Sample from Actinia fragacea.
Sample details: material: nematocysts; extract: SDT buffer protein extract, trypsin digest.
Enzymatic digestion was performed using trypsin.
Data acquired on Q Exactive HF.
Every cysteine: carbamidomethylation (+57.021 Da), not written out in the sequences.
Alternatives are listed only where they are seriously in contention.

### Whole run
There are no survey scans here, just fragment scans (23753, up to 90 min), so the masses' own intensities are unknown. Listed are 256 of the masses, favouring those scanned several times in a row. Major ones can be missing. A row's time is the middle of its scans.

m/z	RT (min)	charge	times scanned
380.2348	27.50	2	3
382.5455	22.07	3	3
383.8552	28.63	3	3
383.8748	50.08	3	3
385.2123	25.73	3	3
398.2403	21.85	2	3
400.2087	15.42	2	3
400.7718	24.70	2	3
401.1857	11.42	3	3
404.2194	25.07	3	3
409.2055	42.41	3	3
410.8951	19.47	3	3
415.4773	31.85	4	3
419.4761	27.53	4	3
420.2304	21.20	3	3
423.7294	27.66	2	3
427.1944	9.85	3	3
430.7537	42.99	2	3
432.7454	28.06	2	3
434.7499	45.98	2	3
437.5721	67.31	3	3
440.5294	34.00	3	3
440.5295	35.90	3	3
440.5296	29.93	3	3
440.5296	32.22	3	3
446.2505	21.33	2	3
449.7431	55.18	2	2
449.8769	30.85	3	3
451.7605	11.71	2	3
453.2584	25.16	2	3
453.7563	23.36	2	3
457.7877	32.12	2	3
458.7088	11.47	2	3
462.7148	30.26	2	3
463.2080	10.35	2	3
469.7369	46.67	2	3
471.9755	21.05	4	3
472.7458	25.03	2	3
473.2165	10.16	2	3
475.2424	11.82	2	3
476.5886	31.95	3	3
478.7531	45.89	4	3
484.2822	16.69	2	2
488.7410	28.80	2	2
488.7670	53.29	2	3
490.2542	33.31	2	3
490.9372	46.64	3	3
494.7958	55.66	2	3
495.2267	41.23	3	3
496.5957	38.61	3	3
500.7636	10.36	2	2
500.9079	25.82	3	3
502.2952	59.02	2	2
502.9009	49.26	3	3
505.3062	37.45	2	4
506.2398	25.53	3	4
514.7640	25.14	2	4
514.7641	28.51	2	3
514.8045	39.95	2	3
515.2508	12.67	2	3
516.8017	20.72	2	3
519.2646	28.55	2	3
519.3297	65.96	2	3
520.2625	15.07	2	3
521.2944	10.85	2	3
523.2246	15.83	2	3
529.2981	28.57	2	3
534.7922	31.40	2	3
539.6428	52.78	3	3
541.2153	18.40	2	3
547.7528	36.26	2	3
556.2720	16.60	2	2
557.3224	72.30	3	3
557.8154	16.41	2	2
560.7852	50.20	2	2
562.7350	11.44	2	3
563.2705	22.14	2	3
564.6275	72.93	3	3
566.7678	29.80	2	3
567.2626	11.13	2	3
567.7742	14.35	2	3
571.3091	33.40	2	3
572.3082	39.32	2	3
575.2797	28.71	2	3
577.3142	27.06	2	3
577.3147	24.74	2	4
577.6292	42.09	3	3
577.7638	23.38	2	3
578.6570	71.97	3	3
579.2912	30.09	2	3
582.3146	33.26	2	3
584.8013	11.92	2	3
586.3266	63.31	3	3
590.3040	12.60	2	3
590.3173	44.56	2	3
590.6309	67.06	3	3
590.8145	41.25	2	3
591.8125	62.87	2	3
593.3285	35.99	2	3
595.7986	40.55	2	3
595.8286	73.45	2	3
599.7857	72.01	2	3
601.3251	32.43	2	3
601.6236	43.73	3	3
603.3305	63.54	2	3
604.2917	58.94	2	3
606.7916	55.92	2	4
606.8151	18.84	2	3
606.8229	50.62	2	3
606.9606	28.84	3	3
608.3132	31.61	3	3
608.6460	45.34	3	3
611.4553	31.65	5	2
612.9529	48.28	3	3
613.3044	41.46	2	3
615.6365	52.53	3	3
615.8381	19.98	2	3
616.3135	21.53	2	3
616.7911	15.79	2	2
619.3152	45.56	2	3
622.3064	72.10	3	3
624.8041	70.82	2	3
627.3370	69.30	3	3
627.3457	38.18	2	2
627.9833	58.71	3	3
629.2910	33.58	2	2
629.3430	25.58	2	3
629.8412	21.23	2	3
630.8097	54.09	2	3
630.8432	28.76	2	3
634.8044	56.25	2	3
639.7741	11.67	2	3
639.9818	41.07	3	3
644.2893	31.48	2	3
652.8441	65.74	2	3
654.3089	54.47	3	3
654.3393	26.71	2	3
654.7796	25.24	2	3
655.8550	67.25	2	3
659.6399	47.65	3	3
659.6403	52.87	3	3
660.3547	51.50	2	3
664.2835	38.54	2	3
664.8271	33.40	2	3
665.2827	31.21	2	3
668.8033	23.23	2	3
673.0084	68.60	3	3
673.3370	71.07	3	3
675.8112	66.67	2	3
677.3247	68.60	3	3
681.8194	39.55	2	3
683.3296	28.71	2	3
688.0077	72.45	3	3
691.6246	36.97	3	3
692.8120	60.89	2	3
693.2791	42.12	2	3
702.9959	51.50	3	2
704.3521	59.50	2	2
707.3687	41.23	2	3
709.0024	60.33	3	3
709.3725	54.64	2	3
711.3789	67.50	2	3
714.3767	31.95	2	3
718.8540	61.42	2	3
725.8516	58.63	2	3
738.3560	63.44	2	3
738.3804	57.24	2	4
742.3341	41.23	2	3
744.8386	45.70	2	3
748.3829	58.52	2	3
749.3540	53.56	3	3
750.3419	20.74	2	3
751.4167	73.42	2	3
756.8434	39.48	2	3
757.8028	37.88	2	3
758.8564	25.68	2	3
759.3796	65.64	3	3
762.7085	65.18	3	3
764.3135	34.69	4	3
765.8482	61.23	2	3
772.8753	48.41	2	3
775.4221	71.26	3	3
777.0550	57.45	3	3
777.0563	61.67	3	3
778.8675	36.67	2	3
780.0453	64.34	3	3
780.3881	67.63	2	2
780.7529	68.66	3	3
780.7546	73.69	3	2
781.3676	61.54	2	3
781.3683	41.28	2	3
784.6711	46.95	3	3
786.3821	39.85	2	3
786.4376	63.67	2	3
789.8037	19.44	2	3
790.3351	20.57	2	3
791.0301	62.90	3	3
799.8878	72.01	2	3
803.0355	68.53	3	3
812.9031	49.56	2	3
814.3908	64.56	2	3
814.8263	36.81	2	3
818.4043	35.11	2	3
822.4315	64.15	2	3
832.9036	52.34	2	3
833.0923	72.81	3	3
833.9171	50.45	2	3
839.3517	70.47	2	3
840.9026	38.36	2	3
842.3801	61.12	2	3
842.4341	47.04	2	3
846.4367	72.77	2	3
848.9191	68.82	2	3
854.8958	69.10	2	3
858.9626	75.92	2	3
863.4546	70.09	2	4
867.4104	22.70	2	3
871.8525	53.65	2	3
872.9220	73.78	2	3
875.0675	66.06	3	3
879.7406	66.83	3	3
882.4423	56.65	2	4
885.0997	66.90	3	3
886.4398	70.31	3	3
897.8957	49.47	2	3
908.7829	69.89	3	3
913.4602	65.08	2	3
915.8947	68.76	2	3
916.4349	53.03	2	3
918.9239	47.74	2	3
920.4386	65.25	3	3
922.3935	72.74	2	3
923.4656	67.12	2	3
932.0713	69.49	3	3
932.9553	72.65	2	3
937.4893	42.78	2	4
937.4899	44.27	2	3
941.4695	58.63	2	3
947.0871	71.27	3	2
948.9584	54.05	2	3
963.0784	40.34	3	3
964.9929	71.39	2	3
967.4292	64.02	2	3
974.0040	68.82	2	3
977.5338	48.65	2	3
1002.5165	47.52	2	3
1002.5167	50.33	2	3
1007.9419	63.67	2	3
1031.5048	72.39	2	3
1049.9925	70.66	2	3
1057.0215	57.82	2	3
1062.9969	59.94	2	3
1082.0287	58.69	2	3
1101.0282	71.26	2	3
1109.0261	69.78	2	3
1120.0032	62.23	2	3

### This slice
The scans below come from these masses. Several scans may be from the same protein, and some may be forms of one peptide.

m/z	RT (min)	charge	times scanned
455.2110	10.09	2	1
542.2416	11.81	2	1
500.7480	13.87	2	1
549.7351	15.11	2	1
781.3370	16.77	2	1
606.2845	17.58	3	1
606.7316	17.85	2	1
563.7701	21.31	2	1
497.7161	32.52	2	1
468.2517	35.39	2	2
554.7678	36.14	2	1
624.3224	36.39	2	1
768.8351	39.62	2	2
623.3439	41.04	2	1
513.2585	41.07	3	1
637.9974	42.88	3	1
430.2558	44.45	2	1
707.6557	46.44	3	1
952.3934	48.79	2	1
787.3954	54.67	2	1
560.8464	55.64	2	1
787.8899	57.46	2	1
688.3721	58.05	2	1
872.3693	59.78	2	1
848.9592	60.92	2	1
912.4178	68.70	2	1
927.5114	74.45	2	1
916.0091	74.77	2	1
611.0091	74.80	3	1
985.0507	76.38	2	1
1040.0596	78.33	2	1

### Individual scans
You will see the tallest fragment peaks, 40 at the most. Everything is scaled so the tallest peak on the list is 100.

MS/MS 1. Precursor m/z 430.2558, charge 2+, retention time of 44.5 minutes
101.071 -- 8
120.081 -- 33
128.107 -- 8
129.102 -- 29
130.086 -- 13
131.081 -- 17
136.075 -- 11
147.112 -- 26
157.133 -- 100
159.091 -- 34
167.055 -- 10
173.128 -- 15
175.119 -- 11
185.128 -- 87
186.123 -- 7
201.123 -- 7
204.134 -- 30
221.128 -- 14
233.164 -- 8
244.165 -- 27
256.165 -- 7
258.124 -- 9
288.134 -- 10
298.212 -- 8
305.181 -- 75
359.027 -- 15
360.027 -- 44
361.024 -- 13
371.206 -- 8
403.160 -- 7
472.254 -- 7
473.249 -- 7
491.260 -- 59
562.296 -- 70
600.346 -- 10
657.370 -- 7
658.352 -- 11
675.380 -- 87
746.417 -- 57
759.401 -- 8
Peak identities: 129.102 y1-H2O, 130.086 y1-NH3, 147.112 y1, 157.133 a2, 159.091 W immonium, 185.128 b2, 186.123 y2-H2O, 204.134 y2, 256.165 internal ALA, 258.124 internal AW, 288.134 internal WT, 298.212 b3, 305.181 y3, 371.206 internal LAW, 472.254 internal LAWT, 473.249 y4-H2O, 491.260 y4, 562.296 y5, 657.370 y6-H2O, 658.352 y6-NH3, 675.380 y6, 746.417 y7
Leading candidate: LALAWTGK - confident, 99%

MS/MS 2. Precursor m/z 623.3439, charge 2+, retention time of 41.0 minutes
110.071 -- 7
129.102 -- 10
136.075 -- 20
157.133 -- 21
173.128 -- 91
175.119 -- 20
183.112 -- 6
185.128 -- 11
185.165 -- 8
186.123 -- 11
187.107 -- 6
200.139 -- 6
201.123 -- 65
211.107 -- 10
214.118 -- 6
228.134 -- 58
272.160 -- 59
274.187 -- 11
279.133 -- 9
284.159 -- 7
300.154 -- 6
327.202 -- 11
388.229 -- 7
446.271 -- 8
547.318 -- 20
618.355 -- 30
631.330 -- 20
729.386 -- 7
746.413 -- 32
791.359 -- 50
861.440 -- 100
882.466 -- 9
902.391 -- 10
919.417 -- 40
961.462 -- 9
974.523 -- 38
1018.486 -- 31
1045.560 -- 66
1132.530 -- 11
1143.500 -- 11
Peak identities: 157.133 internal IA-CO, 173.128 a2, 175.119 y1, 183.112 b2-H2O, 185.128 internal IA, 201.123 b2, 272.160 b3, 300.154 internal AID, 446.271 y4, 547.318 y5, 618.355 y6, 729.386 y7-NH3, 746.413 y7, 861.440 y8, 974.523 y9, 1045.560 y10
Leading candidate: SIAIDQATTGLR - confident, 99%

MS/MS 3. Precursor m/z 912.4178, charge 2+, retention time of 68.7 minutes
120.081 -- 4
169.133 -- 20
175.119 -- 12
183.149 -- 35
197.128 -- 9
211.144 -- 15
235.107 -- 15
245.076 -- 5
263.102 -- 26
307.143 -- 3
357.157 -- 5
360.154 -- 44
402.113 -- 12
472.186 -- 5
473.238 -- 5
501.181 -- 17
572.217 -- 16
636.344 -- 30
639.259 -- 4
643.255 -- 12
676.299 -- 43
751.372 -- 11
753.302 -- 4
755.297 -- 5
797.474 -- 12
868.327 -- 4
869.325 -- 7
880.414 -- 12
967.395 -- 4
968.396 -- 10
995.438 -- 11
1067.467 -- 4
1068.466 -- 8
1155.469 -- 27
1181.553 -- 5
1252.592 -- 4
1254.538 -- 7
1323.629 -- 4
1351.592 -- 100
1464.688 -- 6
Peak identities: 120.081 F immonium, 169.133 internal PV-CO, 175.119 y1, 183.149 internal PI-CO, 197.128 internal PV, 211.144 internal PI, 235.107 a2, 245.076 internal DE, 263.102 b2, 357.157 internal PVC, 360.154 b3, 472.186 internal PVCD, 473.238 b4, 636.344 y5, 676.299 y11^2, 751.372 y6, 880.414 y7, 995.438 y8, 1155.469 y9, 1254.538 y10, 1351.592 y11, 1464.688 y12
Leading candidate: DFPIPVCDEN(deam)GQYLR - confident, 99%

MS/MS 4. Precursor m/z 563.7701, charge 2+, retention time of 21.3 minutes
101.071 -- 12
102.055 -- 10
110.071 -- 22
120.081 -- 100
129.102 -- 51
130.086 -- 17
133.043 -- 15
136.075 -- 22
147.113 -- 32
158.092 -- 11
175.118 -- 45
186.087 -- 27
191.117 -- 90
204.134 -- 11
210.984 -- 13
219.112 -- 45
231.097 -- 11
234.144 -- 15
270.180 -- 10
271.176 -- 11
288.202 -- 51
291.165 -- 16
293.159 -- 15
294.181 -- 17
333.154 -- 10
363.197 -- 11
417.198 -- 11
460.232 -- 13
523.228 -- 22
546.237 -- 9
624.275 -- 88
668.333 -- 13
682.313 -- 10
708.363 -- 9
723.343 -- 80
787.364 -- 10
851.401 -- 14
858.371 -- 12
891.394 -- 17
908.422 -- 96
Peak identities: 101.071 Q immonium, 120.081 F immonium, 133.043 C(cam) immonium, 158.092 y1-NH3, 175.118 y1, 186.087 internal GQ, 191.117 a2, 219.112 b2, 333.154 internal FGQ, 363.197 y3, 417.198 y7-H2O^2, 523.228 y4, 624.275 y5, 723.343 y6, 851.401 y7, 891.394 y8-NH3, 908.422 y8
Leading candidate: AFGQVTCTSR - confident, 99%

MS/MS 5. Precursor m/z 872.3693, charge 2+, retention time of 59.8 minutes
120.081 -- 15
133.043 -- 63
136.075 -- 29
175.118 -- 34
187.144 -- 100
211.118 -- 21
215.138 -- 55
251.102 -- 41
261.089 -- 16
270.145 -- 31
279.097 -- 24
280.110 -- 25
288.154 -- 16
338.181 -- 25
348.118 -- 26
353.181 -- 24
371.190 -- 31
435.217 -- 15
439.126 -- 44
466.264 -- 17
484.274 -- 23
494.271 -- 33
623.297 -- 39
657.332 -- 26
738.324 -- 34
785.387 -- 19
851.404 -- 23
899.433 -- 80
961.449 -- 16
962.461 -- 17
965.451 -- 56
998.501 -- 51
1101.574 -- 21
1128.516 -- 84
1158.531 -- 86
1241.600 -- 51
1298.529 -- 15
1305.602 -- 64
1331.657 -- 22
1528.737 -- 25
Peak identities: 120.081 F immonium, 133.043 C(cam) immonium, 136.075 Y immonium, 175.118 y1, 251.102 a2, 261.089 b2-H2O, 279.097 b2, 338.181 y2, 439.126 b3, 494.271 y4, 657.332 y5, 785.387 y6, 899.433 y7, 998.501 y8, 1158.531 y9, 1305.602 y10
Leading candidate: DYCFCVNQYGVYR - confident, 99%

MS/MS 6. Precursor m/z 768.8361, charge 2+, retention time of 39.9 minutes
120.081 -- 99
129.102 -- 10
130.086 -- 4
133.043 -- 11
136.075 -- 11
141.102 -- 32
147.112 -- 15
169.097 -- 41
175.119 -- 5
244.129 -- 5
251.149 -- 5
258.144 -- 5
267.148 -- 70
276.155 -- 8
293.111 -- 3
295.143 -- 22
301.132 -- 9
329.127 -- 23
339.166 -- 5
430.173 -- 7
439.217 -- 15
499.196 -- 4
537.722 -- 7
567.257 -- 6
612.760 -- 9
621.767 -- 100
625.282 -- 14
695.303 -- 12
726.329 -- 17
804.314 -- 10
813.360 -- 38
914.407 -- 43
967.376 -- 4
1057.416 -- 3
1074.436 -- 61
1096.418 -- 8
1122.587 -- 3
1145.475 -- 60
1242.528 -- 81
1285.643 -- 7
Peak identities: 120.081 F immonium, 129.102 y1-H2O, 130.086 y1-NH3, 133.043 C(cam) immonium, 136.075 Y immonium, 141.102 internal PA-CO, 147.112 y1, 169.097 internal PA, 258.144 y2-H2O, 267.148 a2, 276.155 y2, 293.111 internal EY, 295.143 b2, 329.127 internal PAC, 430.173 internal PACT, 439.217 y3, 537.722 y9^2, 612.760 y11-H2O^2, 621.767 y11^2, 625.282 y5, 695.303 y12^2, 726.329 y6, 813.360 y7, 914.407 y8, 1057.416 y9-NH3, 1074.436 y9, 1145.475 y10, 1242.528 y11
Leading candidate: FFPACTSTGEYEK - confident, 99%

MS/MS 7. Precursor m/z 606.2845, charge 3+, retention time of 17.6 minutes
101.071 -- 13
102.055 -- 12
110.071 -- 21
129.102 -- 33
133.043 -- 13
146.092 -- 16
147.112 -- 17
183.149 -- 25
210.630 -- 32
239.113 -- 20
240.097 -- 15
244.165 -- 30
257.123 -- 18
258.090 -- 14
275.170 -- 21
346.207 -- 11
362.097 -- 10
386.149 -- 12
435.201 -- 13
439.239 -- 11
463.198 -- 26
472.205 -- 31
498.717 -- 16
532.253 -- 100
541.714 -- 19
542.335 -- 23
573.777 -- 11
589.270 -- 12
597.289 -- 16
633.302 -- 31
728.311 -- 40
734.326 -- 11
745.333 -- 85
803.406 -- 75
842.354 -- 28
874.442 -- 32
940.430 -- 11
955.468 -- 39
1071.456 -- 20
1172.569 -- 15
Peak identities: 101.071 Q immonium, 102.055 E immonium, 129.102 y1-H2O, 133.043 C(cam) immonium, 147.112 y1, 258.090 internal PC, 275.170 y2, 386.149 internal PCQ, 435.201 y3, 439.239 b5, 463.198 b9-H2O^2, 472.205 b9^2, 498.717 b10-H2O^2, 532.253 y4, 633.302 y5, 728.311 b7, 803.406 y7, 842.354 b8, 874.442 y8, 1071.456 b11
Leading candidate: GGRPACENTAGLTPCQK - confident, 99%

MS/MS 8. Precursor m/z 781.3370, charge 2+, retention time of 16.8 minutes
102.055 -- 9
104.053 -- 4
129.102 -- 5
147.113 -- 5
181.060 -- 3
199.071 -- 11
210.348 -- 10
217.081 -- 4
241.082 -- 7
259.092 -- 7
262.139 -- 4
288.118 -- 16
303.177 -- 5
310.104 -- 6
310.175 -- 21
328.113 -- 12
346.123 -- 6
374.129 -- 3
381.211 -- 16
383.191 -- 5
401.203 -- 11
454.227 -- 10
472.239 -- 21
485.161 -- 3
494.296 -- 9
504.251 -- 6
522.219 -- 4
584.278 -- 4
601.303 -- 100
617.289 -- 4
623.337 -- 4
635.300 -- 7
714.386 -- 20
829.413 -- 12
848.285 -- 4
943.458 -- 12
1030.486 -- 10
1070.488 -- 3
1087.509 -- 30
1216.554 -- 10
Peak identities: 102.055 a1, 199.071 b2-H2O, 217.081 b2, 241.082 internal EE-H2O, 259.092 internal EE, 303.177 y2, 328.113 b3-H2O, 346.123 b3, 374.129 internal GSND, 504.251 y4, 584.278 y5-NH3, 601.303 y5, 714.386 y6, 829.413 y7, 848.285 b8, 943.458 y8, 1030.486 y9, 1070.488 y10-NH3, 1087.509 y10, 1216.554 y11
Leading candidate: ESEEGSNDLPSNQR - confident, 99%

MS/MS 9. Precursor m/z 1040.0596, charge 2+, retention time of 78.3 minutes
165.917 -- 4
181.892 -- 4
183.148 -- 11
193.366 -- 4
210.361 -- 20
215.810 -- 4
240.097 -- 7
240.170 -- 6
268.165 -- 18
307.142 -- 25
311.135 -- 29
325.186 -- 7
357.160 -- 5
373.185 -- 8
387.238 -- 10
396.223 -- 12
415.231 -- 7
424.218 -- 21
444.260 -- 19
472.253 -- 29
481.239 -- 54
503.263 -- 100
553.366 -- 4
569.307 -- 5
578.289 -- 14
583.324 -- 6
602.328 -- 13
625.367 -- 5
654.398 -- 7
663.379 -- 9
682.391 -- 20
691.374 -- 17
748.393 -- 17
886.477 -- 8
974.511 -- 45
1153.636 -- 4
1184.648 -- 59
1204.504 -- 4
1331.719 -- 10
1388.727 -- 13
Peak identities: 240.097 b2, 268.165 internal LGP, 307.142 y2, 311.135 b3, 325.186 internal GPLG, 357.160 internal PVC, 373.185 internal PGAF, 396.223 a4, 415.231 internal PLGF, 424.218 b4, 472.253 internal PGAFV, 481.239 b5, 503.263 y4, 569.307 internal PGAFVP, 578.289 b6, 583.324 internal PLPGAF, 602.328 y5, 625.367 internal PLGFPL, 663.379 a7, 691.374 b7, 748.393 b8, 974.511 y9, 1184.648 y11, 1331.719 y12, 1388.727 y13
Leading candidate: (pyro)-QQALGPLGFPLPGAFVPVCK - confident, 99%

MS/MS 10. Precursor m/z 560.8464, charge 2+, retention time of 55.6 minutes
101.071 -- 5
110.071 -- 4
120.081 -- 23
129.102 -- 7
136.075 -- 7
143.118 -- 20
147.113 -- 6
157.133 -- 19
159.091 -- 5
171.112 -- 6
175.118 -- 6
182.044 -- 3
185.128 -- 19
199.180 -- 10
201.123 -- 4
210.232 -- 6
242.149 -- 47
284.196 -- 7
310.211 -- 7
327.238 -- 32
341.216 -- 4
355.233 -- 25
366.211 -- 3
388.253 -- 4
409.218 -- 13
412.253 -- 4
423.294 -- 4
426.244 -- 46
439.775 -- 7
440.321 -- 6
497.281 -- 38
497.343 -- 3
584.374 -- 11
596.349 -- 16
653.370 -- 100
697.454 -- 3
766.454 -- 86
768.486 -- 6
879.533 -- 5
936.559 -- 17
Peak identities: 143.118 internal LG-CO, 157.133 a2, 171.112 internal LG, 175.118 y1, 185.128 b2, 242.149 b3, 284.196 internal LGI, 327.238 a4, 341.216 internal GILG, 355.233 b4, 409.218 y4-NH3, 426.244 y4, 497.281 y5, 596.349 y6, 653.370 y7, 766.454 y8, 879.533 y9, 936.559 y10
Leading candidate: ALGILGVAPPGR - confident, 99%

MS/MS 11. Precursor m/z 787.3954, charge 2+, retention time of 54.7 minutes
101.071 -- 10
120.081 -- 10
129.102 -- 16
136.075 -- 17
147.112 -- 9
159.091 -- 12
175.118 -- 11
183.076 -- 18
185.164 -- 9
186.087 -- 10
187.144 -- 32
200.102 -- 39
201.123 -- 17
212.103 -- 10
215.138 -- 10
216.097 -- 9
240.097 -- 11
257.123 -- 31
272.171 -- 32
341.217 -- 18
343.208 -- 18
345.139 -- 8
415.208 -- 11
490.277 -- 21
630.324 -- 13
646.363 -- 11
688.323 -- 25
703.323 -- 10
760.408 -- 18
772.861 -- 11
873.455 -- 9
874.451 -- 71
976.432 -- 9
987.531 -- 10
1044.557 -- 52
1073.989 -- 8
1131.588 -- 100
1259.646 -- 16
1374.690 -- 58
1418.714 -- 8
Peak identities: 101.071 Q immonium, 120.081 F immonium, 159.091 W immonium, 175.118 y1, 183.076 b2-NH3, 186.087 internal QG, 200.102 b2, 240.097 b3-NH3, 257.123 b3, 272.171 y2, 343.208 y3, 490.277 y4, 646.363 y6, 760.408 y7, 874.451 y8, 987.531 y9, 1044.557 y10, 1131.588 y11, 1374.690 y13
Leading candidate: AQGWSGINNGVFAPR - confident, 99%

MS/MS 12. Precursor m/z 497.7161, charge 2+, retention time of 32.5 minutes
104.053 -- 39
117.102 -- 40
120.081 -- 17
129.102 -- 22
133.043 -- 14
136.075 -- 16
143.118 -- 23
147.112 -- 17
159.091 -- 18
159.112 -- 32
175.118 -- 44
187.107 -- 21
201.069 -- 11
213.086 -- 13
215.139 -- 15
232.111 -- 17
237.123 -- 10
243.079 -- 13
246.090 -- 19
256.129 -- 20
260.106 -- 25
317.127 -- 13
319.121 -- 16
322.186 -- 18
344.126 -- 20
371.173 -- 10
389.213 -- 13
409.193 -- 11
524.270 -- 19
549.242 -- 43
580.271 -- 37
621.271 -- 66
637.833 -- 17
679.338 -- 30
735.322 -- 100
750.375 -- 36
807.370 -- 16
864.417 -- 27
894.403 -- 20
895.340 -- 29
Peak identities: 133.043 C(cam) immonium, 159.091 W immonium, 175.118 y1, 232.111 a2, 260.106 b2, 389.213 y3, 549.242 y4, 735.322 y5
Leading candidate: VCWCVDR - confident, 99%

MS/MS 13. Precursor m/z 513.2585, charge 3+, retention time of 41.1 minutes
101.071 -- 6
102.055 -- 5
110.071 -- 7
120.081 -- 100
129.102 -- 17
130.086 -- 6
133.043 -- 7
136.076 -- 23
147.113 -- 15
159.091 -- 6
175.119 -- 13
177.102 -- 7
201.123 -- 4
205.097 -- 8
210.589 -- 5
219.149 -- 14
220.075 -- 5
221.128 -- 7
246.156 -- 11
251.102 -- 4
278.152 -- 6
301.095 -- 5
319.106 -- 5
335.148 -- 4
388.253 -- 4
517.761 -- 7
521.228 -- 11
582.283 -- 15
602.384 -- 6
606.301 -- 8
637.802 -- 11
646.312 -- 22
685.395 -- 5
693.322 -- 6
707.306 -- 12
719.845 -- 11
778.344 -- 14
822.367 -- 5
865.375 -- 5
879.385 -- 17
Peak identities: 101.071 Q immonium, 102.055 E immonium, 120.081 F immonium, 175.119 y1, 219.149 a2, 246.156 y2, 517.761 y9^2, 582.283 b10^2, 637.802 b11-H2O^2, 646.312 y11^2, 719.845 y12^2
Leading candidate: VFQEFAGMRPEAR - confident, 99%

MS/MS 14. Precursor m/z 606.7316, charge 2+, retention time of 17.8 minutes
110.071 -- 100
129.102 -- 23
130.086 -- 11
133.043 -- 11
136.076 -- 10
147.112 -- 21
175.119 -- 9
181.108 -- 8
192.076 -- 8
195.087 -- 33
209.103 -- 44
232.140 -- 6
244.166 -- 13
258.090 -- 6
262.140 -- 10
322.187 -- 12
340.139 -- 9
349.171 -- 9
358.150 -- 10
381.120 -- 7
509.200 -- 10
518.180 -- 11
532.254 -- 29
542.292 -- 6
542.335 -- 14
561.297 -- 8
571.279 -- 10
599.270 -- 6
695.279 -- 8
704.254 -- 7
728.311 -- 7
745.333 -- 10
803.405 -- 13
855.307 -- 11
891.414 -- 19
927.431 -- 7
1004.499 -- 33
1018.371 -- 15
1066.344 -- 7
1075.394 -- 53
Peak identities: 110.071 H immonium, 129.102 y1-H2O, 130.086 y1-NH3, 133.043 C(cam) immonium, 136.076 Y immonium, 147.112 y1, 195.087 b2, 262.140 y2, 340.139 b3-H2O, 349.171 y3, 358.150 b3, 381.120 internal GYC, 509.200 y4, 518.180 b4, 695.279 y5, 704.254 b5, 855.307 y6, 1018.371 y7, 1066.344 b8, 1075.394 y8
Leading candidate: HGYCWCSDK - confident, 99%
Looks chimeric with: GGRPACENTAGLTPCQK, 3+, precursor 606.28. Ions: 532.254 y4, 599.270 b6, 728.311 b7, 803.405 y7

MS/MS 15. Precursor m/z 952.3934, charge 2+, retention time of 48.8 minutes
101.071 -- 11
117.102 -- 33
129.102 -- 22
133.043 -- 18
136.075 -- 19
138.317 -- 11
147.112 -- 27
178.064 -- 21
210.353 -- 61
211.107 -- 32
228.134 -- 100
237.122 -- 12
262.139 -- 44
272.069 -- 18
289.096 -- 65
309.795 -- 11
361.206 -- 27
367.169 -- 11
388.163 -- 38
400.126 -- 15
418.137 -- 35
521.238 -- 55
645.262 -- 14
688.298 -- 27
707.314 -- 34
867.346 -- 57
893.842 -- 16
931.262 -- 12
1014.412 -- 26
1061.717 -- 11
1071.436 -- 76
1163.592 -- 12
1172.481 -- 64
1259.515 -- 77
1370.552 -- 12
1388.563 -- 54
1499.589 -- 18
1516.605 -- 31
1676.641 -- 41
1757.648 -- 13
Peak identities: 101.071 Q immonium, 129.102 y1-H2O, 133.043 C(cam) immonium, 147.112 y1, 211.107 b2-NH3, 228.134 b2, 262.139 y2, 289.096 internal QC, 361.206 y3, 388.163 b3, 400.126 internal CQE-H2O, 418.137 internal CQE, 521.238 y4, 645.262 b5, 707.314 y5, 867.346 y6, 893.842 y14-H2O^2, 1014.412 y7, 1071.436 y8, 1172.481 y9, 1259.515 y10, 1370.552 y11-H2O, 1388.563 y11, 1499.589 y12-NH3, 1516.605 y12, 1676.641 y13, 1757.648 b14
Leading candidate: VQCQESTGFCWCVDK - confident, 99%

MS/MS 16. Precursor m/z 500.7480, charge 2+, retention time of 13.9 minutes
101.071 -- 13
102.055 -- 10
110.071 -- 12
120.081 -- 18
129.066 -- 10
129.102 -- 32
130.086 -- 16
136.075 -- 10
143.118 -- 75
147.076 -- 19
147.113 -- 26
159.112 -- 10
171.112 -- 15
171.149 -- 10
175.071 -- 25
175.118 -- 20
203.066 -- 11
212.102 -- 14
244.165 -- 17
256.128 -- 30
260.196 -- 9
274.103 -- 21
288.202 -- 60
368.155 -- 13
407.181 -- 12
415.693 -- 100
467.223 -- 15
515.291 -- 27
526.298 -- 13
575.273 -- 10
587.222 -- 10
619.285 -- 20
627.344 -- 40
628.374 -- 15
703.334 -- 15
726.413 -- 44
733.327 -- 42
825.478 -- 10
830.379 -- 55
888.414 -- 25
Peak identities: 101.071 Q immonium, 129.102 y1-H2O, 130.086 y1-NH3, 143.118 a2, 147.113 y1, 171.112 b2, 244.165 y2, 407.181 y7-NH3^2, 415.693 y7^2, 587.222 internal PNCQS, 619.285 y5, 733.327 y6, 830.379 y7
Leading candidate: GIPNCQSPK - confident, 99%

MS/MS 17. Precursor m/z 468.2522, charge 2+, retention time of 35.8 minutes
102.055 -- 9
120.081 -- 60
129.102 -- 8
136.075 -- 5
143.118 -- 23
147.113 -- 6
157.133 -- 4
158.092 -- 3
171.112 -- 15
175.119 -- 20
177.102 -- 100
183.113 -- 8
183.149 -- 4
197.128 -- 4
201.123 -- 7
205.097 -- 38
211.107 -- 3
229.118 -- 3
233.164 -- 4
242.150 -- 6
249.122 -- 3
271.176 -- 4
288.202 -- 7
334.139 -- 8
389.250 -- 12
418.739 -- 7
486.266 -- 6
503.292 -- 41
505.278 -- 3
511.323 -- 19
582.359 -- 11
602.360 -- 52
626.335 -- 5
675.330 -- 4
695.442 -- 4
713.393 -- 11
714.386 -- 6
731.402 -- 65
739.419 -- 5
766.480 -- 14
Peak identities: 102.055 E immonium, 120.081 F immonium, 158.092 y1-NH3, 175.119 y1, 177.102 a2, 201.123 internal EV-CO, 205.097 b2, 211.107 internal EV-H2O, 229.118 internal EV, 271.176 y2-NH3, 288.202 y2, 334.139 b3, 389.250 y3, 486.266 y4-NH3, 503.292 y4, 602.360 y5, 713.393 y6-H2O, 731.402 y6
Leading candidate: GFEVNTLR - confident, 99%

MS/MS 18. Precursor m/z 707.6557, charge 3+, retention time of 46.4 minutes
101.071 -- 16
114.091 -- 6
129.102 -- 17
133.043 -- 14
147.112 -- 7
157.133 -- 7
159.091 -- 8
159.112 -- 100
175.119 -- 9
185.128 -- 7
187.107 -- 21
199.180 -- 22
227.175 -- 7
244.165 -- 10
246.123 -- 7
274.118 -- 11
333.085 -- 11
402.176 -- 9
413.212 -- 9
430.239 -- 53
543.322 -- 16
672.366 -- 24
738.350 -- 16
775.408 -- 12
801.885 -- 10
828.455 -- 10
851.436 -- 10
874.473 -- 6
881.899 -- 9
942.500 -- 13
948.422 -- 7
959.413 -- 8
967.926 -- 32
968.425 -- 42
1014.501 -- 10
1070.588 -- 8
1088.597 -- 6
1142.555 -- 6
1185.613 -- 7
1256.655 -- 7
Peak identities: 133.043 C(cam) immonium, 159.091 W immonium, 159.112 a2, 175.119 y1, 187.107 b2, 333.085 internal GDC, 413.212 y4-NH3, 430.239 y4, 543.322 y5, 672.366 y6, 801.885 y14^2, 828.455 y8, 881.899 y15^2, 942.500 y9, 959.413 y17-NH3^2, 967.926 y17^2, 968.425 y17^2 M+1, 1070.588 y10, 1185.613 y11, 1256.655 y12
Leading candidate: SVGDCWCADKNGVEIPGTR - confident, 99%

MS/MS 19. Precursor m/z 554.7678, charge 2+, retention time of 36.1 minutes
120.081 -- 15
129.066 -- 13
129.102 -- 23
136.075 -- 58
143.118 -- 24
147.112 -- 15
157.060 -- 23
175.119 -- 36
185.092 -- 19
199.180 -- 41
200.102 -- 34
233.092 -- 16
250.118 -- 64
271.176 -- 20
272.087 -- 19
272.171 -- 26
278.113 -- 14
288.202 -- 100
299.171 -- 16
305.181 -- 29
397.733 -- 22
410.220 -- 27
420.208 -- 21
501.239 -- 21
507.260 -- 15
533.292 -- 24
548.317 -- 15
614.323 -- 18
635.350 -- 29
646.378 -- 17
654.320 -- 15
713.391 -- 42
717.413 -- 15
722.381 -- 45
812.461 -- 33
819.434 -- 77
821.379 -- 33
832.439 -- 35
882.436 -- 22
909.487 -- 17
Peak identities: 136.075 Y immonium, 157.060 b2-H2O, 175.119 y1, 272.087 b3-H2O, 272.171 y2, 410.220 y7^2, 548.317 y4, 635.350 y5, 722.381 y6, 819.434 y7
Leading candidate: SSDPSSYIPR - confident, 99%

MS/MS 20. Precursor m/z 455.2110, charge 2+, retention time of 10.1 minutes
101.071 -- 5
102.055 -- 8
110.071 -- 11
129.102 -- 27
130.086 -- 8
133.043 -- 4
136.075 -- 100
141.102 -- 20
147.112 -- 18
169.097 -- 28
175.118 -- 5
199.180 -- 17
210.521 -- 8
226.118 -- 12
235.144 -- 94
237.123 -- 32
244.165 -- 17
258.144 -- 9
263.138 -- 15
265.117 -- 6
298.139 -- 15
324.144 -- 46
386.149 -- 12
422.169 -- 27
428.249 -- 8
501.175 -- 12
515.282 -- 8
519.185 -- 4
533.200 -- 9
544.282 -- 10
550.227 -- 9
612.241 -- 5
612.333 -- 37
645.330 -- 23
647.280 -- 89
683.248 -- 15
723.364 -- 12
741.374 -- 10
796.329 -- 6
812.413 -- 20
Peak identities: 101.071 Q immonium, 129.102 y1-H2O, 130.086 y1-NH3, 133.043 C(cam) immonium, 136.075 Y immonium, 147.112 y1, 226.118 internal PQ, 235.144 a2, 263.138 b2, 324.144 y5^2, 386.149 internal PQC, 422.169 y3, 501.175 internal PQCD, 533.200 y4-NH3, 550.227 y4, 647.280 y5
Leading candidate: YVPQCDK - likely, 70% / something else - unlikely, 30%

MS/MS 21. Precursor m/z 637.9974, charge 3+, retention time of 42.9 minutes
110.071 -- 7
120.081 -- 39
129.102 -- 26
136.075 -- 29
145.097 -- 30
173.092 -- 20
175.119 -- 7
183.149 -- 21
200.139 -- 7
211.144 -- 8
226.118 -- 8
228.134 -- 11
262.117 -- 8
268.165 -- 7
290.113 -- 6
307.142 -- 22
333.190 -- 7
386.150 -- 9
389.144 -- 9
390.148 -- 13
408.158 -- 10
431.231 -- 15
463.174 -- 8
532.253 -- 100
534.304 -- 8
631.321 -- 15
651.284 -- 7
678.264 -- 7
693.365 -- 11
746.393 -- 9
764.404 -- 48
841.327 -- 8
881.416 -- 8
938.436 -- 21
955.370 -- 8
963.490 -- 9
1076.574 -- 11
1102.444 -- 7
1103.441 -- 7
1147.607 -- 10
Peak identities: 110.071 H immonium, 129.102 y1-H2O, 136.075 Y immonium, 183.149 internal PL-CO, 200.139 a2, 211.144 internal PL, 226.118 internal PQ, 228.134 b2, 268.165 internal PLG, 290.113 y2-NH3, 307.142 y2, 386.150 internal PQC, 431.231 b9^2, 532.253 y4, 631.321 y5, 693.365 b7, 746.393 b8-H2O, 764.404 b8, 881.416 y7, 938.436 y8
Leading candidate: VQGHTGLAPLGSYVPQCK - confident, 99%

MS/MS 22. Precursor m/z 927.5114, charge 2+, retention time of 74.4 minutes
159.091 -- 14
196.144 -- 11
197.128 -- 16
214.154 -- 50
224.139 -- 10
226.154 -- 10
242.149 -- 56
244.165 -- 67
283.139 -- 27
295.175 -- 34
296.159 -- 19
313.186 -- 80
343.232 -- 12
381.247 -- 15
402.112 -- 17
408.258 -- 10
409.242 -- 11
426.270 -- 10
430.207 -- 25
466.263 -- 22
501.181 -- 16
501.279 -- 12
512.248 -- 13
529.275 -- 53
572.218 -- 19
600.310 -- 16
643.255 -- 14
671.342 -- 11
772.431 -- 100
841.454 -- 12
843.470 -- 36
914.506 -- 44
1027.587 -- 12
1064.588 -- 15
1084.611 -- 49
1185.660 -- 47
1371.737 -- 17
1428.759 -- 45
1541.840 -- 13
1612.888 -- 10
Peak identities: 159.091 W immonium, 197.128 internal VP, 214.154 a2, 224.139 b2-H2O, 226.154 y2-H2O, 242.149 b2, 244.165 y2, 283.139 internal PGQ, 295.175 b3-H2O, 296.159 b3-NH3, 313.186 b3, 343.232 y3, 408.258 b4-H2O, 409.242 b4-NH3, 426.270 b4, 430.207 internal PGQF, 466.263 b5-NH3, 529.275 internal PGQFV, 772.431 y7, 843.470 y8, 914.506 y9, 1027.587 y10, 1064.588 b11-H2O, 1084.611 y11, 1185.660 y12, 1371.737 y13, 1428.759 y14, 1541.840 y15, 1612.888 y16
Leading candidate: QIAIGWTGIAAPGQFVPK - probable, 90%

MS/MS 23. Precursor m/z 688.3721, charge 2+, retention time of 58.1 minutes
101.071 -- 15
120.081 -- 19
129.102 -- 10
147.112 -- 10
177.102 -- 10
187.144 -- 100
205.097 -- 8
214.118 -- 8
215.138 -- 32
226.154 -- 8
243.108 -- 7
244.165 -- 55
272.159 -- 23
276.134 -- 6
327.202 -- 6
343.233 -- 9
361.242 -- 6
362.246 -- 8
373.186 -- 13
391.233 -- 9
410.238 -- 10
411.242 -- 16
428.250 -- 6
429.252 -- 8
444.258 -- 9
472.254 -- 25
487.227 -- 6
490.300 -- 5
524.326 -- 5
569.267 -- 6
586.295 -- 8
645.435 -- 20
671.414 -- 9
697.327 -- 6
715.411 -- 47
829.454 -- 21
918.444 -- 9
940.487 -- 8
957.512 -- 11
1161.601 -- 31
Peak identities: 101.071 Q immonium, 120.081 F immonium, 129.102 y1-H2O, 147.112 y1, 177.102 internal GF-CO, 187.144 a2, 205.097 internal GF, 215.138 b2, 226.154 y2-H2O, 243.108 internal QN, 244.165 y2, 272.159 b3, 276.134 internal FQ, 343.233 y3, 373.186 internal PGAF, 472.254 internal PGAFV, 487.227 internal FQNP, 490.300 y4, 715.411 y7, 829.454 y8, 940.487 y9-NH3, 957.512 y9, 1161.601 y11
Leading candidate: TLGFQNPGAFVPK - confident, 99%

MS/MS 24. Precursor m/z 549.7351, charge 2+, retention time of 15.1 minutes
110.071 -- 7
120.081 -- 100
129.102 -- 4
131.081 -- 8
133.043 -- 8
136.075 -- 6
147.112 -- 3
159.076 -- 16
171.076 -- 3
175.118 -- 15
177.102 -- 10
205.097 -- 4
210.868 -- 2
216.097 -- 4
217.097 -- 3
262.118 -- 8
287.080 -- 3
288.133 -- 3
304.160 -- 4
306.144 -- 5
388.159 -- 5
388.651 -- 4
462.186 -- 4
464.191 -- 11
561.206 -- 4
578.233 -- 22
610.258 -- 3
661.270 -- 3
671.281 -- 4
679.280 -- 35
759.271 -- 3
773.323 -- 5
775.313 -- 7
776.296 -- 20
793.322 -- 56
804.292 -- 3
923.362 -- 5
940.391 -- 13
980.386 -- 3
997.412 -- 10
Peak identities: 120.081 F immonium, 131.081 a2, 133.043 C(cam) immonium, 159.076 b2, 175.118 y1, 177.102 internal GF-CO, 205.097 internal GF, 216.097 internal NT, 262.118 internal FN, 288.133 b3-H2O, 304.160 y2, 306.144 b3, 388.159 y6-H2O^2, 388.651 y6-NH3^2, 462.186 y7-NH3^2, 464.191 y3, 561.206 y4-NH3, 578.233 y4, 661.270 y5-H2O, 679.280 y5, 775.313 y6-H2O, 776.296 y6-NH3, 793.322 y6, 923.362 y7-NH3, 940.391 y7, 980.386 y8-NH3, 997.412 y8
Leading candidate: TGFNTNCER - confident, 99%

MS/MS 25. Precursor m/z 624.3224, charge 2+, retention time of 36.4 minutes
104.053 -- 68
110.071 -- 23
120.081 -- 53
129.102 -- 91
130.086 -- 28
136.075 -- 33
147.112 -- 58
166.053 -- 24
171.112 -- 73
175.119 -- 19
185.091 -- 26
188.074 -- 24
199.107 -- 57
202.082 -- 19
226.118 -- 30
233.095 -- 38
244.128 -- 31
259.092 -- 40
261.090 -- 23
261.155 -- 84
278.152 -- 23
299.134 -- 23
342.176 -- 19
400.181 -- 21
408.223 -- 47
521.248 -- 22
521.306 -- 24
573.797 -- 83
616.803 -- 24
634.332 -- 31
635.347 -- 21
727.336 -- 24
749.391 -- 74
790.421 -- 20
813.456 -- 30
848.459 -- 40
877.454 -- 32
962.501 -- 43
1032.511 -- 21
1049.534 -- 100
Peak identities: 120.081 F immonium, 129.102 y1-H2O, 130.086 y1-NH3, 147.112 y1, 171.112 a2, 185.091 internal PS, 199.107 b2, 202.082 internal SN, 244.128 y2-NH3, 261.155 y2, 299.134 internal PSN, 342.176 internal NNL, 400.181 b4, 408.223 y3, 521.306 y4, 573.797 y10^2, 635.347 y5, 727.336 b7, 749.391 y6, 848.459 y7, 962.501 y8, 1032.511 y9-NH3, 1049.534 y9
Leading candidate: TPSNVNNLFNK - confident, 99%

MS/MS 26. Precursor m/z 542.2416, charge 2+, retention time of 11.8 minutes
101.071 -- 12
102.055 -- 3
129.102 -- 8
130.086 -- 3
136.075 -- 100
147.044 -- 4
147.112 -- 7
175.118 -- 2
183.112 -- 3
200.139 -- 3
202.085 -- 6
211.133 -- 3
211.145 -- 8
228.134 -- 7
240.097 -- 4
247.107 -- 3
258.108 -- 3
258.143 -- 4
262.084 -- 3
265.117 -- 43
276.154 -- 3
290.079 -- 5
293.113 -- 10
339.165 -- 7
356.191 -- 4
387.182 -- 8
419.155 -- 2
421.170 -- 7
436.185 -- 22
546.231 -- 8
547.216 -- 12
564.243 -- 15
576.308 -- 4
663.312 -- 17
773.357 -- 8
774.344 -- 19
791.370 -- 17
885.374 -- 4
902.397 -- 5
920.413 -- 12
Peak identities: 101.071 Q immonium, 102.055 E immonium, 129.102 y1-H2O, 130.086 y1-NH3, 136.075 Y immonium, 147.112 y1, 200.139 internal QV-CO, 228.134 internal QV, 240.097 internal EQ-H2O, 258.108 internal EQ, 258.143 y2-H2O, 262.084 internal CE-CO, 265.117 a2, 276.154 y2, 290.079 internal CE, 293.113 b2, 356.191 internal QVQ, 387.182 y6-H2O^2, 419.155 y3-NH3, 421.170 b3, 436.185 y3, 546.231 y4-H2O, 547.216 y4-NH3, 564.243 y4, 663.312 y5, 773.357 y6-H2O, 774.344 y6-NH3, 791.370 y6, 902.397 y7-H2O, 920.413 y7
Leading candidate: YEQVQCEK - confident, 99%

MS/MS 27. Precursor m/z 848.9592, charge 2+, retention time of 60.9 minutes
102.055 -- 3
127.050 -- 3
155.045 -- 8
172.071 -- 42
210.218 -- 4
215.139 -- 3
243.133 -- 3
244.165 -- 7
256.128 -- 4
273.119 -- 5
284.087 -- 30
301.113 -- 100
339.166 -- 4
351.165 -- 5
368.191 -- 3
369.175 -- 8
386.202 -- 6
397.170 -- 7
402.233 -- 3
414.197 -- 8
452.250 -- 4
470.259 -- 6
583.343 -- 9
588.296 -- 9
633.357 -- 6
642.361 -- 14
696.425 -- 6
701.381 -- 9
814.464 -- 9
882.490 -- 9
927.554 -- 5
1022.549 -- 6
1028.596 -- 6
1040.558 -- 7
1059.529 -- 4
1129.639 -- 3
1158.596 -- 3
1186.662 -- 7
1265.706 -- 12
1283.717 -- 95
Peak identities: 102.055 E immonium, 155.045 b2-NH3, 172.071 b2, 215.139 internal TL, 243.133 internal EI, 244.165 y2, 256.128 internal PGT, 273.119 a3, 284.087 b3-NH3, 301.113 b3, 386.202 a4, 397.170 b4-NH3, 402.233 y4, 414.197 b4, 470.259 internal PGTTL, 583.343 internal PGTTLL, 588.296 y6, 633.357 y13-H2O^2, 642.361 y13^2, 701.381 y7, 814.464 y8, 927.554 y9, 1028.596 y10, 1129.639 y11, 1186.662 y12, 1265.706 y13-H2O, 1283.717 y13
Leading candidate: GNEIPGTTLLIADGTPK - confident, 99%

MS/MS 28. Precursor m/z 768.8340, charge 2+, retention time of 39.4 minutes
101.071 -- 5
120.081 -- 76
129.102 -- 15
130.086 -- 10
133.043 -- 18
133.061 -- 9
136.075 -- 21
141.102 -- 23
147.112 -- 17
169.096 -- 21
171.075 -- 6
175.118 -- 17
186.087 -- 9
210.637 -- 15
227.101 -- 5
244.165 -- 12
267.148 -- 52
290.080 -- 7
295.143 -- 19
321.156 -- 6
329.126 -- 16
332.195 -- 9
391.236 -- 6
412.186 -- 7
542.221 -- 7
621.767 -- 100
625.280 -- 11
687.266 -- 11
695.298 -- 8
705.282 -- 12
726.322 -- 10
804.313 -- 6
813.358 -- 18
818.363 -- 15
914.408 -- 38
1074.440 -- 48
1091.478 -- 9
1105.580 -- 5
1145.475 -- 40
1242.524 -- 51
The same precursor as scan 6. Recurring here: that scan's y6, y7, y8, y9, y10, y11, y11^2 and y12^2.
Peak identities: 120.081 F immonium, 129.102 y1-H2O, 130.086 y1-NH3, 133.043 C(cam) immonium, 136.075 Y immonium, 141.102 internal PA-CO, 147.112 y1, 169.096 internal PA, 267.148 a2, 295.143 b2, 329.126 internal PAC, 621.767 y11^2, 625.280 y5, 695.298 y12^2, 726.322 y6, 813.358 y7, 914.408 y8, 1074.440 y9, 1145.475 y10, 1242.524 y11
Leading candidate: FFPACTSTGEYEK - confident, 99%

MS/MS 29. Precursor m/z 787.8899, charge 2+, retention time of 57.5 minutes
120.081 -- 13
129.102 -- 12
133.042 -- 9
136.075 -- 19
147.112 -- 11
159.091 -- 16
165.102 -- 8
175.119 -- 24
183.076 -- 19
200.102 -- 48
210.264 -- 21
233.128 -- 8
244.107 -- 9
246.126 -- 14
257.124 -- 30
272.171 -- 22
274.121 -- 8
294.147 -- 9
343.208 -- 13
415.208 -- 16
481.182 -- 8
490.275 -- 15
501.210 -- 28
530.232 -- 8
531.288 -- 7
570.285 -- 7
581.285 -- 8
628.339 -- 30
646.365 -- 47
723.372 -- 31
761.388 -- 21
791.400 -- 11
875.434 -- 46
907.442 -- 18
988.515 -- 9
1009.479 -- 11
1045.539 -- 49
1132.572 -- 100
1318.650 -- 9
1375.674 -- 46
Compared with scan 11, the neutral mass is about 0.99 Da heavier. The peaks in common include that scan's b2, b3, y1, y2, y3, y4 and y6. Shifted by that mass: that scan's y7 to 761.388, y8 to 875.434, y9 to 988.515, y10 to 1045.539, y11 to 1132.572.
Peak identities: 120.081 F immonium, 159.091 W immonium, 175.119 y1, 183.076 b2-NH3, 200.102 b2, 244.107 internal GW, 257.124 b3, 272.171 y2, 343.208 y3, 490.275 y4, 530.232 b5, 646.365 y6, 761.388 y7, 875.434 y8, 988.515 y9, 1045.539 y10, 1132.572 y11, 1318.650 y12, 1375.674 y13
Leading candidate: AQGWSGINN(deam)GVFAPR - confident, 99%

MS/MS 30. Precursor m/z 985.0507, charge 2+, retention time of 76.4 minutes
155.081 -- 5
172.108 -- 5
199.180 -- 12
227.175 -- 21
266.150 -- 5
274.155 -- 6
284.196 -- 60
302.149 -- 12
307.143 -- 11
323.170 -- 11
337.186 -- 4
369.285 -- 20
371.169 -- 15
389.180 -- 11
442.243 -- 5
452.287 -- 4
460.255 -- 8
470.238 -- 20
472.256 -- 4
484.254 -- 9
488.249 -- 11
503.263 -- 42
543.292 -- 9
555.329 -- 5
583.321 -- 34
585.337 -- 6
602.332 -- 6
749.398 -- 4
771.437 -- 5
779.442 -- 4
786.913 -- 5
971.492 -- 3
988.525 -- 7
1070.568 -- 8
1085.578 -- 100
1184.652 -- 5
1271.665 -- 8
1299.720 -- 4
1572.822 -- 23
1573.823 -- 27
Peak identities: 155.081 internal PG, 199.180 a2, 227.175 b2, 266.150 internal PPA, 284.196 b3, 302.149 internal PGF, 307.143 y2, 337.186 internal PPAA, 389.180 y3-NH3, 484.254 internal PPAAF, 488.249 internal PGFSV, 503.263 y4, 543.292 y10^2, 583.321 internal PPAAFV, 602.332 y5, 749.398 y6, 786.913 y15^2, 971.492 y9-NH3, 988.525 y9, 1085.578 y10, 1184.652 y11, 1572.822 y15, 1573.823 y15 M+1
Leading candidate: ILGLPGFSVPPAAFVPVCK - confident, 99%

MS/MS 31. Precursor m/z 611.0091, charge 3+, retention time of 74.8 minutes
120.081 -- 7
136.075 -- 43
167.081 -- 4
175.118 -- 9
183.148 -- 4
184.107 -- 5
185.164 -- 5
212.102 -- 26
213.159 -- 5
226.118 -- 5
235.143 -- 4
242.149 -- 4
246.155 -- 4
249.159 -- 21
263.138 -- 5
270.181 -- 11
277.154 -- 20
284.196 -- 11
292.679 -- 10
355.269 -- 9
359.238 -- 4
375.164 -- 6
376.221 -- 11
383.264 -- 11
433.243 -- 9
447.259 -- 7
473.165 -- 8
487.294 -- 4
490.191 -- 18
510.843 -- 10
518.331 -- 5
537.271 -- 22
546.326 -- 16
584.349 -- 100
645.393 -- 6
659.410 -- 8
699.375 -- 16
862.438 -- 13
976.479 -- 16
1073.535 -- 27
Peak identities: 136.075 Y immonium, 175.118 y1, 184.107 internal PN-CO, 185.164 internal VL-CO, 212.102 internal PN, 213.159 internal VL, 226.118 internal PQ, 235.143 internal YV-CO, 242.149 internal QI, 246.155 y2, 249.159 a2, 263.138 internal YV, 270.181 internal VLG, 277.154 b2, 284.196 internal LGL, 292.679 y5^2, 359.238 y3, 375.164 internal PNY, 376.221 b3, 383.264 internal VLGL, 433.243 internal YVLG, 487.294 y4, 490.191 internal PNYD, 518.331 a5, 537.271 y9^2, 546.326 b5, 584.349 y5, 659.410 b6, 699.375 y6, 862.438 y7, 976.479 y8, 1073.535 y9
Leading candidate: IYVLGLVPNYDPQIAR - confident, 99%

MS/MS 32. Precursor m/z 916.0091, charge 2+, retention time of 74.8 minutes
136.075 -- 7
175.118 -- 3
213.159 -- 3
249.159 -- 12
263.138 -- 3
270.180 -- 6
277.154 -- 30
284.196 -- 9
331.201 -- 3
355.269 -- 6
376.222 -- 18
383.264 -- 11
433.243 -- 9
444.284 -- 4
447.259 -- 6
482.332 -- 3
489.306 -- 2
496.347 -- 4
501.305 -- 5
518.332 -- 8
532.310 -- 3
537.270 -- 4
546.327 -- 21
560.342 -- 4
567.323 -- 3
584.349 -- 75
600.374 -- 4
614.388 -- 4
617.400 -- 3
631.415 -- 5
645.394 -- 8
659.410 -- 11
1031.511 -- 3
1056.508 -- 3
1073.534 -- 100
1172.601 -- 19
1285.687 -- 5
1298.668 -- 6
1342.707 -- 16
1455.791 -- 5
The same neutral mass as scan 31, in a different charge state and at about the same time. The peaks in common include scan 31's b2, b3, b5, b6, y1, y5, y9 and y9^2.
Peak identities: 136.075 Y immonium, 175.118 y1, 213.159 internal VL, 249.159 a2, 263.138 internal YV, 270.180 internal VLG, 277.154 b2, 284.196 internal LGL, 376.222 b3, 383.264 internal VLGL, 433.243 internal YVLG, 489.306 b4, 518.332 a5, 537.270 y9^2, 546.327 b5, 567.323 y5-NH3, 584.349 y5, 631.415 a6, 659.410 b6, 1056.508 y9-NH3, 1073.534 y9, 1172.601 y10, 1285.687 y11, 1342.707 y12, 1455.791 y13
Leading candidate: IYVLGLVPNYDPQIAR - confident, 99%

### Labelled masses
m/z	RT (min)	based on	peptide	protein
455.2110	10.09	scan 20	YVPQCDK (uncertain)	Uncharacterized protein LOC116307005 (A0A6P8J4T9), if the peptide is right
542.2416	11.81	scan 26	YEQVQCEK	Uncharacterized protein LOC116307005 (A0A6P8J4T9)
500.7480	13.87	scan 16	GIPNCQSPK	Uncharacterized protein LOC116307005 (A0A6P8J4T9)
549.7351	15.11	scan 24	TGFNTNCER	Uncharacterized protein LOC116307005 (A0A6P8J4T9)
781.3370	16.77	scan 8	ESEEGSNDLPSNQR	Uncharacterized protein LOC116307005 (A0A6P8J4T9)
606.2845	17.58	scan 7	GGRPACENTAGLTPCQK	Uncharacterized protein LOC116307005 (A0A6P8J4T9)
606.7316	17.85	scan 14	HGYCWCSDK	Uncharacterized protein LOC116307005 (A0A6P8J4T9)
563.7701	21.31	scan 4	AFGQVTCTSR	Uncharacterized protein LOC116307005 (A0A6P8J4T9)
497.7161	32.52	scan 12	VCWCVDR	Uncharacterized protein LOC116307005 (A0A6P8J4T9)
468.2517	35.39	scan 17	GFEVNTLR	Uncharacterized protein LOC116307005 (A0A6P8J4T9)
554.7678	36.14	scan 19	SSDPSSYIPR	Uncharacterized protein LOC116307005 (A0A6P8J4T9)
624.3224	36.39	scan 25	TPSNVNNLFNK	Uncharacterized protein LOC116307005 (A0A6P8J4T9)
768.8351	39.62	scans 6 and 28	FFPACTSTGEYEK	Uncharacterized protein LOC116307005 (A0A6P8J4T9)
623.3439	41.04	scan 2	SIAIDQATTGLR	Uncharacterized protein LOC116307005 (A0A6P8J4T9)
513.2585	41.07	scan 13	VFQEFAGMRPEAR	Uncharacterized protein LOC116307005 (A0A6P8J4T9)
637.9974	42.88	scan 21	VQGHTGLAPLGSYVPQCK	Uncharacterized protein LOC116307005 (A0A6P8J4T9)
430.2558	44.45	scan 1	LALAWTGK	Uncharacterized protein LOC116307005 (A0A6P8J4T9)
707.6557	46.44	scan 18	SVGDCWCADKNGVEIPGTR	Uncharacterized protein LOC116307005 (A0A6P8J4T9)
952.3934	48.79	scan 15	VQCQESTGFCWCVDK	Uncharacterized protein LOC116307005 (A0A6P8J4T9)
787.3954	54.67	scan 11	AQGWSGINNGVFAPR	Uncharacterized protein LOC116307005 (A0A6P8J4T9)
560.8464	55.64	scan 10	ALGILGVAPPGR	Uncharacterized protein LOC116307005 (A0A6P8J4T9)
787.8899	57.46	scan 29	AQGWSGINN(deam)GVFAPR	Uncharacterized protein LOC116307005 (A0A6P8J4T9)
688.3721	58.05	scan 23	TLGFQNPGAFVPK	Uncharacterized protein LOC116307005 (A0A6P8J4T9)
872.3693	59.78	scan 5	DYCFCVNQYGVYR	Uncharacterized protein LOC116307005 (A0A6P8J4T9)
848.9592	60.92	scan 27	GNEIPGTTLLIADGTPK	Uncharacterized protein LOC116307005 (A0A6P8J4T9)
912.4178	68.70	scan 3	DFPIPVCDEN(deam)GQYLR	Uncharacterized protein LOC116307005 (A0A6P8J4T9)
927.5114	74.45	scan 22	QIAIGWTGIAAPGQFVPK	Uncharacterized protein LOC116307005 (A0A6P8J4T9)
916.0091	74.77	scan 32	IYVLGLVPNYDPQIAR	Uncharacterized protein LOC116307005 (A0A6P8J4T9)
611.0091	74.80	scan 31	IYVLGLVPNYDPQIAR	Uncharacterized protein LOC116307005 (A0A6P8J4T9)
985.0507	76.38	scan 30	ILGLPGFSVPPAAFVPVCK	Uncharacterized protein LOC116307005 (A0A6P8J4T9)
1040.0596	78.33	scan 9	(pyro)-QQALGPLGFPLPGAFVPVCK	Uncharacterized protein LOC116307005 (A0A6P8J4T9)

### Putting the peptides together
- Scans 1, 2, 3, 4, 5, 6, 7, 8, 9, 10, 11, 12, 13, 14, 15, 16, 17, 18, 19, 21, 22, 23, 24, 25, 26, 27, 28, 29, 30, 31 and 32: 28 peptides of Uncharacterized protein LOC116307005 (LOC116307005, A0A6P8J4T9, Actinia tenebrosa). These scans cover residues 1304-1313, 1457-1469, 1846-1858, 1885-1897, 2061-2068, 2120-2138, 2210-2218, 2230-2247, 2366-2376, 2426-2437, 2443-2458, 2688-2704, 2891-2899, 3012-3031, 3134-3143, 3186-3192, 3297-3311, 3368-3386, 3777-3793, 3857-3865, 4010-4023, 4081-4088, 4104-4111, 4289-4306, 4362-4401 and 4444-4458 of its 7743 residues. Scan 20 may belong here too.